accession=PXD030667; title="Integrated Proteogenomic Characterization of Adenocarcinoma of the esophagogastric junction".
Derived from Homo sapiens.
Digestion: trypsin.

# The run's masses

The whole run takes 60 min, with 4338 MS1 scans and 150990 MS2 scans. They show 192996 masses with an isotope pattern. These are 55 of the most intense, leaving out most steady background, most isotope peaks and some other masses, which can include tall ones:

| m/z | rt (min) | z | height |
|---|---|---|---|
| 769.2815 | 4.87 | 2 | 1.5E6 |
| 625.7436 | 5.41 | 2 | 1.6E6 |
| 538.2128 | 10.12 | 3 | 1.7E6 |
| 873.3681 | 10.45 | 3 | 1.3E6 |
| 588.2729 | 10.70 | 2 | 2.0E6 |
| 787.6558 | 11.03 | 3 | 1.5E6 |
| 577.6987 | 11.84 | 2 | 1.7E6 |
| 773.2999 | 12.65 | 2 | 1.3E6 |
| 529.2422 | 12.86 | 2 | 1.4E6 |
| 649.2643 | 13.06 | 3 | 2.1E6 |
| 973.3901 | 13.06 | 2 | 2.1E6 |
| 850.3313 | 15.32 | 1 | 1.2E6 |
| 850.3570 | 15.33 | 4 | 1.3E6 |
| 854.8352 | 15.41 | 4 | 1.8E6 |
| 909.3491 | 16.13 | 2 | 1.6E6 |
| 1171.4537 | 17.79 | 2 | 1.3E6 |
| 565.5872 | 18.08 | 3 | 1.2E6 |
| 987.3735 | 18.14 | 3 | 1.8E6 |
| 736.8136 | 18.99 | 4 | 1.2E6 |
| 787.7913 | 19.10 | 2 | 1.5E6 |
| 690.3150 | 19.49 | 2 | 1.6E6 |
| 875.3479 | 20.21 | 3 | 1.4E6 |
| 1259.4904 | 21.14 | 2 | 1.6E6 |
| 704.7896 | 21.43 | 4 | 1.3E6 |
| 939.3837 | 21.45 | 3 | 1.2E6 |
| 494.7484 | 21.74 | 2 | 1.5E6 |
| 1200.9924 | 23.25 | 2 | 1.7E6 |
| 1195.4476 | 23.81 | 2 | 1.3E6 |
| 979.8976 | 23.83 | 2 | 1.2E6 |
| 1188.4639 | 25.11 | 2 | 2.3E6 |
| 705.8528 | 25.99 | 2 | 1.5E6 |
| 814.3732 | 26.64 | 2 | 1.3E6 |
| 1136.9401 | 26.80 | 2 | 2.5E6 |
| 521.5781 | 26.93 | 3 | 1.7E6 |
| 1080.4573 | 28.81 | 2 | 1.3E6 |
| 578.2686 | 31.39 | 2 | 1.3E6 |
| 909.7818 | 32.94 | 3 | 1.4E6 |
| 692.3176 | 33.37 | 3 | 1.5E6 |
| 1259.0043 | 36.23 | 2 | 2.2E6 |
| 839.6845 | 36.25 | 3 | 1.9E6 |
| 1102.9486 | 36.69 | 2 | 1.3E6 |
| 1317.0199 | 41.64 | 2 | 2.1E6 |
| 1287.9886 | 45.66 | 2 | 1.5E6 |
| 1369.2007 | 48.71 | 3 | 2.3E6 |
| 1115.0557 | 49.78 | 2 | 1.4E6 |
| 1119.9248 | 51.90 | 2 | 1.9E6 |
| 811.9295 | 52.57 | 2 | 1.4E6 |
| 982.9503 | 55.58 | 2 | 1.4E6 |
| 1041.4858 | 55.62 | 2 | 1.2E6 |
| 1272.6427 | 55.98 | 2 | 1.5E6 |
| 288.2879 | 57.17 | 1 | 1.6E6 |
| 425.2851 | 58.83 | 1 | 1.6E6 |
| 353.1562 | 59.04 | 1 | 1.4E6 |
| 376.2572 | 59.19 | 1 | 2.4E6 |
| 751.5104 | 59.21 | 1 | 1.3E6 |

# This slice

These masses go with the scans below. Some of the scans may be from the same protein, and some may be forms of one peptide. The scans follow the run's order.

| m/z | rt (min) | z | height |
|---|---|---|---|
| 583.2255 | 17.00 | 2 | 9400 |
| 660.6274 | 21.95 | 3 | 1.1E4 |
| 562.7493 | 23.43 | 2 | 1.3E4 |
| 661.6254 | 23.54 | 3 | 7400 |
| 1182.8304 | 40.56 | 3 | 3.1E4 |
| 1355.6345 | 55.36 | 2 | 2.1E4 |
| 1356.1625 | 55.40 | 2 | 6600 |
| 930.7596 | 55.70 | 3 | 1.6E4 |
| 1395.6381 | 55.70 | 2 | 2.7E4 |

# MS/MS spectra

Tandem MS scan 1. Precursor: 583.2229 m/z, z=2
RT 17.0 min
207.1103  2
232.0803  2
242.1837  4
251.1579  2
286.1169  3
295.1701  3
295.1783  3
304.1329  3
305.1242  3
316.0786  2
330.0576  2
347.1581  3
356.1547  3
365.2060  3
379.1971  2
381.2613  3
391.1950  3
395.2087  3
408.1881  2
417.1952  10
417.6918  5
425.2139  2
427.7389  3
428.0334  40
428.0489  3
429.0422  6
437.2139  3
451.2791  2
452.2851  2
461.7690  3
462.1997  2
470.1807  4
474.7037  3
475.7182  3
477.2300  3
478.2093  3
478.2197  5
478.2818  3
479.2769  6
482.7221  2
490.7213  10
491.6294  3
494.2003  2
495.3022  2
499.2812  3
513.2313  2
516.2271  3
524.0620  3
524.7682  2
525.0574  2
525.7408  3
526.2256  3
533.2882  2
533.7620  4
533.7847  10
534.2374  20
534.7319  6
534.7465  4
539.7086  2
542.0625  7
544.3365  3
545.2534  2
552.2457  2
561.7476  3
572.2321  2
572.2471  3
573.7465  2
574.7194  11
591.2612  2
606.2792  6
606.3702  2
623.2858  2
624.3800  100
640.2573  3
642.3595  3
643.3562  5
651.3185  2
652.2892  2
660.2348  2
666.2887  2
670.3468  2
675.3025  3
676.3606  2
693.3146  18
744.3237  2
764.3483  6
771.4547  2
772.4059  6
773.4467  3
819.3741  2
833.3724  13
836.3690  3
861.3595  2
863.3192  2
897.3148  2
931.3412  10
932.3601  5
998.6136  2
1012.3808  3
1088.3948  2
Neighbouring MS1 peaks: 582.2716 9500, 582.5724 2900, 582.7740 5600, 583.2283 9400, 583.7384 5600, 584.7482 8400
Top candidate: SFS[+79.9663]ASQSTDR 99%
Annotation: a2 at 207.1103; y6 2+ at 347.1581; y3 at 391.1950; b5-H3PO4 at 462.1997; y4 at 478.2197; y9-H3PO4 2+ at 490.7213; prec-H3PO4 2+ at 534.2374; y9 2+ at 539.7086; prec-NH3 2+ at 574.7194; y5 at 606.2792; y6-H2O at 675.3025; y6 at 693.3146; y7 at 764.3483; y8-H3PO4 at 833.3724; y8 at 931.3412

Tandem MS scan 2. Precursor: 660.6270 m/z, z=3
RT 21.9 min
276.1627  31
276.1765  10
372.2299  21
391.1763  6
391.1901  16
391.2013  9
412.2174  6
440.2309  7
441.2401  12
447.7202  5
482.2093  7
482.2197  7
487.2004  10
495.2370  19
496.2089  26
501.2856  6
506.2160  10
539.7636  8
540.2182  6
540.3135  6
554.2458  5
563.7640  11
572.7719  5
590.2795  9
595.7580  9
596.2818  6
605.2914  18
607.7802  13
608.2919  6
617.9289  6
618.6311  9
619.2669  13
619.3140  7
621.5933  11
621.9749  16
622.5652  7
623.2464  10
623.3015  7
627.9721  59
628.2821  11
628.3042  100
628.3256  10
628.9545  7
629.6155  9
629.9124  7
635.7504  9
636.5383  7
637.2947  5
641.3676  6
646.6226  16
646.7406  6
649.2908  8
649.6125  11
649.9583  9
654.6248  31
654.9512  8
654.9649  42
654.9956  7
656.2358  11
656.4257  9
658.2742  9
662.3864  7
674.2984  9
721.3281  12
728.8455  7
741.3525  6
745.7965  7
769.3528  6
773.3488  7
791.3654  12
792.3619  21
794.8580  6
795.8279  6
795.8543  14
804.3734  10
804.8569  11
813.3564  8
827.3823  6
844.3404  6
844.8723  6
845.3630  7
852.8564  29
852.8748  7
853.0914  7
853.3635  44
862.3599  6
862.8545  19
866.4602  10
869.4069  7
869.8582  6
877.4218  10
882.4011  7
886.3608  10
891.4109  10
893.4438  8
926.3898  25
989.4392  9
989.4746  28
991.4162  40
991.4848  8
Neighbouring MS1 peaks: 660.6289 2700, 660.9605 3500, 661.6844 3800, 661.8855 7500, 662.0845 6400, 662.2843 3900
Top candidate: KKDS[+79.9663]VESHPTWVDDTR 85% or KKDSVES[+79.9663]HPTWVDDTR 15%
The peaks do not settle the modification site.
Annotation under the best match: y2 at 276.1627; b3 at 372.2299; y3 at 391.1901; b4-H3PO4 at 441.2401; b8-H2O 2+ at 487.2004; y8 2+ at 495.2370; b8 2+ at 496.2089; y4 at 506.2160; b5-H3PO4 at 540.3135; y9 2+ at 563.7640; y5 at 605.2914; y15 3+ at 617.9289; prec-H3PO4 3+ at 627.9721; prec-H3PO4 3+ isotope at 628.3042; prec-H2O 3+ at 654.6248; prec-NH3 3+ at 654.9512; prec-H2O 3+ isotope at 654.9649; y12 2+ at 721.3281; b12-H2O 2+ at 728.8455; y6-H2O at 773.3488; y6 at 791.3654; y13-H2O 2+ at 795.8279; y14-H3PO4 2+ at 813.3564; b14-NH3 2+ at 844.3404; b14 2+ at 852.8748; y14 2+ at 862.3599; y15-H3PO4 2+ at 877.4218; b8-H3PO4 at 893.4438; y15 2+ at 926.3898; y8 at 989.4746; b8 at 991.4162

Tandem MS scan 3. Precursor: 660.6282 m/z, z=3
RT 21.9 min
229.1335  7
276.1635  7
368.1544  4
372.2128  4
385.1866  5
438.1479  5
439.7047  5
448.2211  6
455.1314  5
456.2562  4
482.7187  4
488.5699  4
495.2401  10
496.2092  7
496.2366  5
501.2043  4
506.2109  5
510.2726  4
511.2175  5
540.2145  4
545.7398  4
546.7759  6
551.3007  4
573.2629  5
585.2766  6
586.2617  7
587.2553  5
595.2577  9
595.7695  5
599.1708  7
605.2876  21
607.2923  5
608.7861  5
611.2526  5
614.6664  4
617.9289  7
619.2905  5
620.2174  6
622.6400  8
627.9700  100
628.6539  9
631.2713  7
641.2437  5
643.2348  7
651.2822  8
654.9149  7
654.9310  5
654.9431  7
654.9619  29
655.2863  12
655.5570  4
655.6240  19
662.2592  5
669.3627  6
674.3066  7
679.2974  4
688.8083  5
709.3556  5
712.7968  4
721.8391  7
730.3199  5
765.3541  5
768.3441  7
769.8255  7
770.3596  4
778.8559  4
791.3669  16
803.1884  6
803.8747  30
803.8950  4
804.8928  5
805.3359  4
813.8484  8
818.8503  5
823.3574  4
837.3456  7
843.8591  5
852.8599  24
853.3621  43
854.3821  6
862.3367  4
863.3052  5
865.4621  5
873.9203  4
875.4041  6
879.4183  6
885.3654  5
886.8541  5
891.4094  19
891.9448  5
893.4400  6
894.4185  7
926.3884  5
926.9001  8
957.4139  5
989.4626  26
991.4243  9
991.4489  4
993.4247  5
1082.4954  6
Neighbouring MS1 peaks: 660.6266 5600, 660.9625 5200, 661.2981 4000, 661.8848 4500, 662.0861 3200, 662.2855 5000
Same precursor as scan 2 and at about the same time. The peaks in common include scan 2's y2, y4, y5, y6, y8, y8 2+, y15 2+ and y15 3+.
Top candidate: KKDS[+79.9663]VESHPTWVDDTR 55% or KKDSVES[+79.9663]HPTWVDDTR 45%
The peaks do not settle the modification site.
Annotation under the best match: y2 at 276.1635; int. PTW at 385.1866; y8 2+ at 495.2401; b8 2+ at 496.2092; y4 at 506.2109; b10-H2O 2+ at 586.2617; b10 2+ at 595.2577; y5 at 605.2876; y10 2+ at 607.2923; y15 3+ at 617.9289; prec-H3PO4 3+ at 627.9700; prec-NH3 3+ at 654.9619; b6-H3PO4 at 669.3627; b11-H2O 2+ at 679.2974; y6 at 791.3669; b14-H3PO4 2+ at 803.8747; b7-NH3 at 837.3456; b14-H2O 2+ at 843.8591; b14 2+ at 852.8599; y14-H2O 2+ at 853.3621; b7 at 854.3821; y14 2+ at 862.3367; y7-NH3 at 875.4041; b8-H3PO4 at 893.4400; y15 2+ at 926.3884; y8 at 989.4626; b8 at 991.4243

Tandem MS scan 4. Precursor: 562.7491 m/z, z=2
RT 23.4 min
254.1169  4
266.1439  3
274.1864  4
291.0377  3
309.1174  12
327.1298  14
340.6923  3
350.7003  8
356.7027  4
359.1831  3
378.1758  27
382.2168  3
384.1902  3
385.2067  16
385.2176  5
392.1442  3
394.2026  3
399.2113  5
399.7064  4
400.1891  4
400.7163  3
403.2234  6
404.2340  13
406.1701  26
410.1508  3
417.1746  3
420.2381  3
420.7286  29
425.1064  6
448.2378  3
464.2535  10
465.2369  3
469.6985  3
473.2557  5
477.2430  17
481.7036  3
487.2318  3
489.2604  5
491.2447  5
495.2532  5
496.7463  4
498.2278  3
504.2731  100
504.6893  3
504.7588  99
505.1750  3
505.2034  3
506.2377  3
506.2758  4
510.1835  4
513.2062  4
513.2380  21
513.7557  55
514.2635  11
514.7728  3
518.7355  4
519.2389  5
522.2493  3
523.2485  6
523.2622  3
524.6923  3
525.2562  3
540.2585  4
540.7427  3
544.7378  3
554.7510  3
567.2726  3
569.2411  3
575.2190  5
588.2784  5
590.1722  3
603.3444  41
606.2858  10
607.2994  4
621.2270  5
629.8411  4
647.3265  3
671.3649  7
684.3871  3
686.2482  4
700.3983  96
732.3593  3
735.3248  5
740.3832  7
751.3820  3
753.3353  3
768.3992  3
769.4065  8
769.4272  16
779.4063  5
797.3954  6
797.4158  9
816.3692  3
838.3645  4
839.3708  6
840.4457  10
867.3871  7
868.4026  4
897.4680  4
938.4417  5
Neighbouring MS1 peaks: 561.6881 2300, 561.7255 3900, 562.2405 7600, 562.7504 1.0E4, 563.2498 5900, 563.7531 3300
Top candidate: EGAS[+79.9663]PVTEVR 99%
Annotation: y2 at 274.1864; b4-H3PO4 at 327.1298; y6 2+ at 350.7003; y3-H2O at 385.2176; y3 at 403.2234; y8-H3PO4 2+ at 420.7286; b4 at 425.1064; y9 2+ at 498.2278; y4 at 504.2731; prec-H3PO4 2+ at 513.7557; b6-H3PO4 at 523.2485; y5 at 603.3444; b6 at 621.2270; y6 at 700.3983; b8-H3PO4 at 753.3353; y7-H3PO4 at 769.4272; y8-H3PO4 at 840.4457; y7 at 867.3871; y9-H3PO4 at 897.4680; y8 at 938.4417

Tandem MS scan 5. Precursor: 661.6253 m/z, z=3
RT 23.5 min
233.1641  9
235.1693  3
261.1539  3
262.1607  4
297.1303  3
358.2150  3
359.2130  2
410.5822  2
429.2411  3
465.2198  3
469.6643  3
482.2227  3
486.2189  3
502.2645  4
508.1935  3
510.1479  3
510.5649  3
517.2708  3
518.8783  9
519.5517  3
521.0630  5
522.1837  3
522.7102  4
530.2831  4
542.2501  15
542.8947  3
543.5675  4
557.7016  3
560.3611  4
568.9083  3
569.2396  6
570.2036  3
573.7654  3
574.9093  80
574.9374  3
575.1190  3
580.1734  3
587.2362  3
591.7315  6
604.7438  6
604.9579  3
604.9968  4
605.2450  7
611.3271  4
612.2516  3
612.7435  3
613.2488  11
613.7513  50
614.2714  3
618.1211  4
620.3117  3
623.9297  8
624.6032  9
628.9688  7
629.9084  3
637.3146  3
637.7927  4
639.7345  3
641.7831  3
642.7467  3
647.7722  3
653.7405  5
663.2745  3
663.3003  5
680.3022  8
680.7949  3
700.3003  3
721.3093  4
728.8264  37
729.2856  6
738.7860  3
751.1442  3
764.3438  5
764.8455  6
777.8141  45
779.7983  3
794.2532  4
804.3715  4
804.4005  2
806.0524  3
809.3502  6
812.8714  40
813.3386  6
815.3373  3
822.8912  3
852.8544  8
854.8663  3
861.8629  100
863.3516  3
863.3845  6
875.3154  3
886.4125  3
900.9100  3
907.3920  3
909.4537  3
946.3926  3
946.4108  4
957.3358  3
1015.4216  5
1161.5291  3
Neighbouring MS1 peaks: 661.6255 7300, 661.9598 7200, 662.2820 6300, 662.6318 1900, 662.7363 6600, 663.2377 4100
Top candidate: LFPAPS[+79.9663]EKSHEETDSTK 55% or LFPAPSEKS[+79.9663]HEETDSTK 40%
The peaks do not settle the modification site.
Annotation under the best match: a2 at 233.1641; b3 at 358.2150; b4 at 429.2411; y15 3+ at 574.9093; y16 3+ at 623.9297; prec-H3PO4 3+ at 628.9688; y6-NH3 at 663.2745; y6 at 680.3022; y13-H3PO4 2+ at 728.8264; y12 2+ at 729.2856; y14-H3PO4 2+ at 764.3438; y14-H3PO4 2+ isotope at 764.8455; y13 2+ at 777.8141; y7 at 809.3502; y15-H3PO4 2+ at 812.8714; y14 2+ at 813.3386; y15-H2O 2+ at 852.8544; y15 2+ at 861.8629; y16-H3PO4 2+ at 886.4125; y8 at 946.4108; y9-H2O at 1015.4216; y10 at 1161.5291

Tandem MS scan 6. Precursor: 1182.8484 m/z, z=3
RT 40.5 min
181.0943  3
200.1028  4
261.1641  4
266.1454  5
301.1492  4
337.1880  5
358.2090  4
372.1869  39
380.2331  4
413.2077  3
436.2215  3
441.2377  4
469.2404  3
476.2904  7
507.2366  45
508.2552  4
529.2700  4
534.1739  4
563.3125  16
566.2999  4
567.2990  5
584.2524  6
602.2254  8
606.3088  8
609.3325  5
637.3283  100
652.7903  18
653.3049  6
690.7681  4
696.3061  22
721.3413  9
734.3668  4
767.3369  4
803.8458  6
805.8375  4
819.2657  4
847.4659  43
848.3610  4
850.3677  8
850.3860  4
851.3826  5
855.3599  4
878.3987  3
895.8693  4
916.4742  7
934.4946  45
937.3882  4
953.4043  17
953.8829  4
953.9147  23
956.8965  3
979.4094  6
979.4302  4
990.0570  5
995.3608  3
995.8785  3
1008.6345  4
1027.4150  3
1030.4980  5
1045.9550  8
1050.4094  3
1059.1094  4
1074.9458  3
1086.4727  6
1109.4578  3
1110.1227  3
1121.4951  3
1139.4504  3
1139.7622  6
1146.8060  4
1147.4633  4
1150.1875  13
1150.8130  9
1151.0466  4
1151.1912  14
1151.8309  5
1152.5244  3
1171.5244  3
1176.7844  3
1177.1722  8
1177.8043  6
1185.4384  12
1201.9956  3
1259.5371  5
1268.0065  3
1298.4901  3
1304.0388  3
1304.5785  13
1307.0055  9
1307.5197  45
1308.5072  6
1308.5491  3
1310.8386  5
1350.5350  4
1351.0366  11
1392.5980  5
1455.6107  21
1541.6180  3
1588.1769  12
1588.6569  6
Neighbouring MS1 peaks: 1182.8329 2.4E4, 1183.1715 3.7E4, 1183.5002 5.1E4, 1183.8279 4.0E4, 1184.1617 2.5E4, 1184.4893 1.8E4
Top candidate: ATAQPPAPLSPDSGS[+79.9663]PSPDSGSASPVEEEDVGSSEK 55% or ATAQPPAPLSPDSGSPS[+79.9663]PDSGSASPVEEEDVGSSEK 25% or ATAQPPAPLSPDS[+79.9663]GSPSPDSGSASPVEEEDVGSSEK 5%
The peaks do not settle the modification site.
Annotation under the best match: int. AQ at 200.1028; int. TAQ at 301.1492; b4 at 372.1869; b5 at 469.2404; y5 at 507.2366; b6 at 566.2999; int. PVEEE at 584.2524; y6 at 606.3088; a7 at 609.3325; b7 at 637.3283; y12 2+ at 652.7903; y13 2+ at 696.3061; y7 at 721.3413; y16 2+ at 803.8458; b9 at 847.4659; y8 at 850.3860; y18-H2O 2+ at 895.8693; b10-H2O at 916.4742; b10 at 934.4946; y19 2+ at 953.4043; y9 at 979.4302; prec-H3PO4 3+ at 1150.1875; prec-NH3 3+ at 1177.1722; y26-NH3 2+ at 1298.4901; y12 at 1304.5785; y26 2+ at 1307.0055; y27 2+ at 1350.5350; y27 2+ isotope at 1351.0366; y29 2+ at 1455.6107; y32 2+ at 1588.1769

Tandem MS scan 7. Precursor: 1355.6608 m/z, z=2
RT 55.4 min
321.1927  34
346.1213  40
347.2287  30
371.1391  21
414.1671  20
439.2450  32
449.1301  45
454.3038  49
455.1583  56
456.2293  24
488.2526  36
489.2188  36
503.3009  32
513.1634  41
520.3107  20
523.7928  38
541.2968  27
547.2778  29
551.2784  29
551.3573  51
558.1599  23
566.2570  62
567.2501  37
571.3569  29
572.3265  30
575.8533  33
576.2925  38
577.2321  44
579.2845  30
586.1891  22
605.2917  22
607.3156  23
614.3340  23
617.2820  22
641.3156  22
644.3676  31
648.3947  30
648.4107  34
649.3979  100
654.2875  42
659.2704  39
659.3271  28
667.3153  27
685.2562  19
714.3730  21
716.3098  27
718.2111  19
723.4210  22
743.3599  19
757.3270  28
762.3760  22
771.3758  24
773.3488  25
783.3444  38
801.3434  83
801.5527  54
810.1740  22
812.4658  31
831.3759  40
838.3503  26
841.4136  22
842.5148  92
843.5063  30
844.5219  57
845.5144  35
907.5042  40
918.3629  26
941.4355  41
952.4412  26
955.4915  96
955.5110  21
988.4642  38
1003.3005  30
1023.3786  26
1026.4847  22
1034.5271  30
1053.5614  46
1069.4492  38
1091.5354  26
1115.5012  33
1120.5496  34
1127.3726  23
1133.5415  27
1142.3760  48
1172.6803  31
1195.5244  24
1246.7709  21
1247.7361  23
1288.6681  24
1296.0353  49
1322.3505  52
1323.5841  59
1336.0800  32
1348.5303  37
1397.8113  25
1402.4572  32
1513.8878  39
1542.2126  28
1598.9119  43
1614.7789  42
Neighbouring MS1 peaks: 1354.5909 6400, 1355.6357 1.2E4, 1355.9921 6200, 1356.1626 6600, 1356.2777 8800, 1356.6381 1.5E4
Top candidate: ESEVC[+57.0215]PVPTNS[+79.9663]PSPPPLPPPPPLPK 45% or ESEVC[+57.0215]PVPTNSPS[+79.9663]PPPLPPPPPLPK 40% or ESEVC[+57.0215]PVPT[+79.9663]NSPSPPPLPPPPPLPK 5%
The peaks do not settle the modification site.
Annotation under the best match: b3 at 346.1213; y4 at 454.3038; y5 at 551.3573; y6 at 648.4107; a7 at 773.3488; b7-H2O at 783.3444; b7 at 801.3434; y8 at 842.5148; y18 2+ at 955.4915; y20 2+ at 1053.5614; y12 at 1246.7709

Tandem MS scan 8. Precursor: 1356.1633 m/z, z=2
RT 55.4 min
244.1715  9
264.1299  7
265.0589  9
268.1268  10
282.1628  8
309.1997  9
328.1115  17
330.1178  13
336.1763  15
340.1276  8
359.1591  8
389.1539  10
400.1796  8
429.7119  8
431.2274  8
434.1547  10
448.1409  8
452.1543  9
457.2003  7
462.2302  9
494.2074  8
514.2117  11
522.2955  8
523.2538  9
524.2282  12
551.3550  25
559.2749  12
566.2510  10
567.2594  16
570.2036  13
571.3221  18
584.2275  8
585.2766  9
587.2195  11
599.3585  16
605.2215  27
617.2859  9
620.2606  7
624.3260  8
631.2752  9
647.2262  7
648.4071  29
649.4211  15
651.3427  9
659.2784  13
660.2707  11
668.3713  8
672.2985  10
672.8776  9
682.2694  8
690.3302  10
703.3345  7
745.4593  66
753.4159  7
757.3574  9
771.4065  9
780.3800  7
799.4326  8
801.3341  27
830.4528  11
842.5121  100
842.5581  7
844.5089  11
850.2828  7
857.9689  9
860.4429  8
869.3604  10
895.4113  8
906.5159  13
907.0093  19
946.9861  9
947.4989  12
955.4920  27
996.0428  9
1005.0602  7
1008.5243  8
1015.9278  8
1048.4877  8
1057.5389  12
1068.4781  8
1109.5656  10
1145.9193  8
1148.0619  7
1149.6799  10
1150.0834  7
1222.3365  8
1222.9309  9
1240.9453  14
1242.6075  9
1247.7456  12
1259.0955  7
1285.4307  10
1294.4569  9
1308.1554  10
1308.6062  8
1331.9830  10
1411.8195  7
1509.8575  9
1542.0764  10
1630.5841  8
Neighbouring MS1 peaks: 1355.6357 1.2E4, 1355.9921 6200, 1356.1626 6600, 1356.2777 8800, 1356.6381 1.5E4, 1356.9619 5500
Top candidate: ESEVC[+57.0215]PVPTNSPS[+79.9663]PPPLPPPPPLPK selected as M+1 45% or ESEVC[+57.0215]PVPTNS[+79.9663]PSPPPLPPPPPLPK selected as M+1 40%
The peaks do not settle the modification site.
Annotation under the best match: b3-H2O at 328.1115; int. PTNS at 400.1796; y5 at 551.3550; int. PPPLPP at 599.3585; b5 at 605.2215; y6 at 648.4071; y7 at 745.4593; y8 at 842.5121; y18-NH3 2+ at 946.9861; y18 2+ at 955.4920

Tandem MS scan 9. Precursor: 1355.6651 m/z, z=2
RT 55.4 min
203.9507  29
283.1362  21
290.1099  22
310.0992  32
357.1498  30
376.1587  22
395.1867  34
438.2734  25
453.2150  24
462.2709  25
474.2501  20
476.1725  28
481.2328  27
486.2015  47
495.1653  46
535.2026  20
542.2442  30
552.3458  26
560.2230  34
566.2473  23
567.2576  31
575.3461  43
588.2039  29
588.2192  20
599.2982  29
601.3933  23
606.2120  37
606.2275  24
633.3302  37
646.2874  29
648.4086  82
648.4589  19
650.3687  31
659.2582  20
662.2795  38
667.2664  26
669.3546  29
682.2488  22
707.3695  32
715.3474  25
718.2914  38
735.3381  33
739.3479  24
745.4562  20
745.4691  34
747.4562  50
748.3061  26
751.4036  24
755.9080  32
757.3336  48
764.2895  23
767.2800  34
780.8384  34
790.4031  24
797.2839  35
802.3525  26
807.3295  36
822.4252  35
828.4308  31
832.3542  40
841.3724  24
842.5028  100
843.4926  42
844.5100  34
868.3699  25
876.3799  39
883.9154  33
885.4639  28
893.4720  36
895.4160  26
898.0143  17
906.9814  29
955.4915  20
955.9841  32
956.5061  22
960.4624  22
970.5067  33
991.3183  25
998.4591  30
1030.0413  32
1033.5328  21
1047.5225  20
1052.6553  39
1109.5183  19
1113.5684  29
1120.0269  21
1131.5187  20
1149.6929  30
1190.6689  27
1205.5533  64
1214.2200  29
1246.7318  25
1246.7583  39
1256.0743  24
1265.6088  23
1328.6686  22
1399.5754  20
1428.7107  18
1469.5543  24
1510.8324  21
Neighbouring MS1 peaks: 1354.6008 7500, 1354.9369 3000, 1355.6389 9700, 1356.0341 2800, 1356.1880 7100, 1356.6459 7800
Top candidate: ESEVC[+57.0215]PVPTNSPS[+79.9663]PPPLPPPPPLPK 65% or ESEVC[+57.0215]PVPTNS[+79.9663]PSPPPLPPPPPLPK 20%
The peaks do not settle the modification site.
Annotation under the best match: y6 at 648.4086; y13 2+ at 707.3695; y7 at 745.4562; y14 2+ at 755.9080; y15-H2O 2+ at 790.4031; y8 at 842.5028; y17 2+ at 906.9814; y18 2+ at 955.4915; y10 at 1052.6553; y11 at 1149.6929; y12 at 1246.7583; y14 at 1510.8324

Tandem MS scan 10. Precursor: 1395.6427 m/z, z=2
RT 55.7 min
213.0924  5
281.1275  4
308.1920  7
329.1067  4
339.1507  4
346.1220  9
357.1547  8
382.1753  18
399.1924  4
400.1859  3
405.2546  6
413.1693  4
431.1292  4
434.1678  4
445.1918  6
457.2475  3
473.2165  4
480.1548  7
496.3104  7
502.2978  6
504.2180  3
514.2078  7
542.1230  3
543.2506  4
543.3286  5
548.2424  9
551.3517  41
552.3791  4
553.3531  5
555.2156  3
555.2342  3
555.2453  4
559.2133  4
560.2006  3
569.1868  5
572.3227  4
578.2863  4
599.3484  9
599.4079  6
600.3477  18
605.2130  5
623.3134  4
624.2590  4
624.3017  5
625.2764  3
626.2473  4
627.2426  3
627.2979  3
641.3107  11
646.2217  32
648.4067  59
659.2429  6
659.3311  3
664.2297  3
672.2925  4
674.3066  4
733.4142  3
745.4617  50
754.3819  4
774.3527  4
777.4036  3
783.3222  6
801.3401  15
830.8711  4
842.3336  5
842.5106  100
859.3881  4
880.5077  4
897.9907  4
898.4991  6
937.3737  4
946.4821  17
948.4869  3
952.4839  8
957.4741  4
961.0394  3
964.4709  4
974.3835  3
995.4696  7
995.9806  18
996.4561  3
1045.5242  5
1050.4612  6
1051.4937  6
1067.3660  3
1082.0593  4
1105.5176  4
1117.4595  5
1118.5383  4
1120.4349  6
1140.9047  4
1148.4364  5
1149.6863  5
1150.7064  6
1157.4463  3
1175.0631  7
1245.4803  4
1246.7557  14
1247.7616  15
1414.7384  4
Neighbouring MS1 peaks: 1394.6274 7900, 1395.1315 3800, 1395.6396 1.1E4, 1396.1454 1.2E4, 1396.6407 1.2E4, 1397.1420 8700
Top candidate: ESEVC[+57.0215]PVPTNS[+79.9663]PS[+79.9663]PPPLPPPPPLPK 70% or ESEVC[+57.0215]PVPT[+79.9663]NSPS[+79.9663]PPPLPPPPPLPK 10% or ESEVC[+57.0215]PVPT[+79.9663]NS[+79.9663]PSPPPLPPPPPLPK 5%
The peaks do not settle the modification site.
Annotation under the best match: b3 at 346.1220; int. VC[+57.0215]P at 357.1547; b4 at 445.1918; int. PPPLP at 502.2978; y5 at 551.3517; int. PPPLPP at 599.3484; b5 at 605.2130; y6 at 648.4067; y7 at 745.4617; b7-H2O at 783.3222; b7 at 801.3401; y8 at 842.5106; y18-H3PO4 2+ at 946.4821; y18 2+ at 995.4696; y11 at 1149.6863; y12 at 1246.7557; y12 isotope at 1247.7616

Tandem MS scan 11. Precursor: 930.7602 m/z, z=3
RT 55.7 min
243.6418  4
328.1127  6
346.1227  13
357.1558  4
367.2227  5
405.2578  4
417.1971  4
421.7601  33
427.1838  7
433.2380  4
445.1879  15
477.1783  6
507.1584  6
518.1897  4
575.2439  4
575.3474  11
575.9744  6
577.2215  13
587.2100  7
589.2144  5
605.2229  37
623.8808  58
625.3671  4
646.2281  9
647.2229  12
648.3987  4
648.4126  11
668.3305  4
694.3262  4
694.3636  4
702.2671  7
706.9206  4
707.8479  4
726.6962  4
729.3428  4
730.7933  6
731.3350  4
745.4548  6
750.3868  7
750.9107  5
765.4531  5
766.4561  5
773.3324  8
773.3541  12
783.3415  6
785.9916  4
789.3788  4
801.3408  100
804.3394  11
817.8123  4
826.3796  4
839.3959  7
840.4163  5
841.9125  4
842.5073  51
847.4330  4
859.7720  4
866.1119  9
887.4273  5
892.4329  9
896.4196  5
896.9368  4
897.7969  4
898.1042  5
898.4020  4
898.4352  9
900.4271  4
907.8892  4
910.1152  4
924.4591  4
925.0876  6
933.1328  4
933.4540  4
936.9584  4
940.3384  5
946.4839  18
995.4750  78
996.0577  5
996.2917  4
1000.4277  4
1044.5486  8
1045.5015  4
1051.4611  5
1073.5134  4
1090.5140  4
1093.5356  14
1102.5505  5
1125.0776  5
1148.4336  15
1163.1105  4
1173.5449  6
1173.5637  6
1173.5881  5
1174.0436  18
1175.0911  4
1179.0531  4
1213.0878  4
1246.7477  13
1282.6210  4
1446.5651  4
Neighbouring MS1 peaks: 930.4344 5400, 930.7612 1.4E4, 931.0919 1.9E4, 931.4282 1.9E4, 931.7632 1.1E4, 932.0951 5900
Top candidate: ESEVC[+57.0215]PVPTNS[+79.9663]PS[+79.9663]PPPLPPPPPLPK 99%
Annotation: b3-H2O at 328.1127; b3 at 346.1227; int. VC[+57.0215]P at 357.1558; a4 at 417.1971; y8 2+ at 421.7601; b4-H2O at 427.1838; b4 at 445.1879; y11 2+ at 575.3474; a5 at 577.2215; b5-H2O at 587.2100; b5 at 605.2229; y12 2+ at 623.8808; y6 at 648.4126; b6 at 702.2671; y14-H3PO4 2+ at 706.9206; y7 at 745.4548; b7-H2O at 783.3415; b7 at 801.3408; y15 2+ at 839.3959; y8 at 842.5073; y16-H3PO4 2+ at 847.4330; y16-H2O 2+ at 887.4273; y16 2+ at 896.4196; prec-H3PO4 3+ at 898.1042; b8 at 898.4020; prec-H3PO4 3+ isotope at 898.4352; prec-NH3 3+ at 925.0876; y18-H3PO4 2+ at 946.4839; y18 2+ at 995.4750; y20-H3PO4 2+ at 1044.5486; y20 2+ at 1093.5356; y21 2+ at 1173.5449; y12 at 1246.7477; b13-H3PO4 at 1446.5651

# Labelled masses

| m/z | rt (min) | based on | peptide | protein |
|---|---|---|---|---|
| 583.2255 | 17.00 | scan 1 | SFS[+79.9663]ASQSTDR | ZBTB21 |
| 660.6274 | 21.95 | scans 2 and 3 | KKDS[+79.9663]VESHPTWVDDTR (site uncertain) | EEIG1 |
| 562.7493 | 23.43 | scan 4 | EGAS[+79.9663]PVTEVR | ZBTB21 |
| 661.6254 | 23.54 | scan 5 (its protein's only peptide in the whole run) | LFPAPS[+79.9663]EKSHEETDSTK (site uncertain) | SCG3 (rests on one peptide) |
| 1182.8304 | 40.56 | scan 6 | ATAQPPAPLSPDSGS[+79.9663]PSPDSGSASPVEEEDVGSSEK (site uncertain) | TRIM16 |
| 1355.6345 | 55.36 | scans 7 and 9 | ESEVC[+57.0215]PVPTNSPS[+79.9663]PPPLPPPPPLPK (uncertain) | ZBTB21, if the peptide is right |
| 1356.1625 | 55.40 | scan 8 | ESEVC[+57.0215]PVPTNSPS[+79.9663]PPPLPPPPPLPK selected as M+1 (site uncertain) | ZBTB21 |
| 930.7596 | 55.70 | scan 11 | ESEVC[+57.0215]PVPTNS[+79.9663]PS[+79.9663]PPPLPPPPPLPK | ZBTB21 |
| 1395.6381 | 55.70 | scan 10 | ESEVC[+57.0215]PVPTNS[+79.9663]PS[+79.9663]PPPLPPPPPLPK (site uncertain) | ZBTB21 |

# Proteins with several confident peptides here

- Scans 1, 4, 7, 8, 10 and 11: 3 peptides of Zinc finger and BTB domain-containing protein 21 (ZBTB21, Q9ULJ3). These scans cover residues 409-428 and 971-995 of its 1066 residues. Scan 9 may belong here too.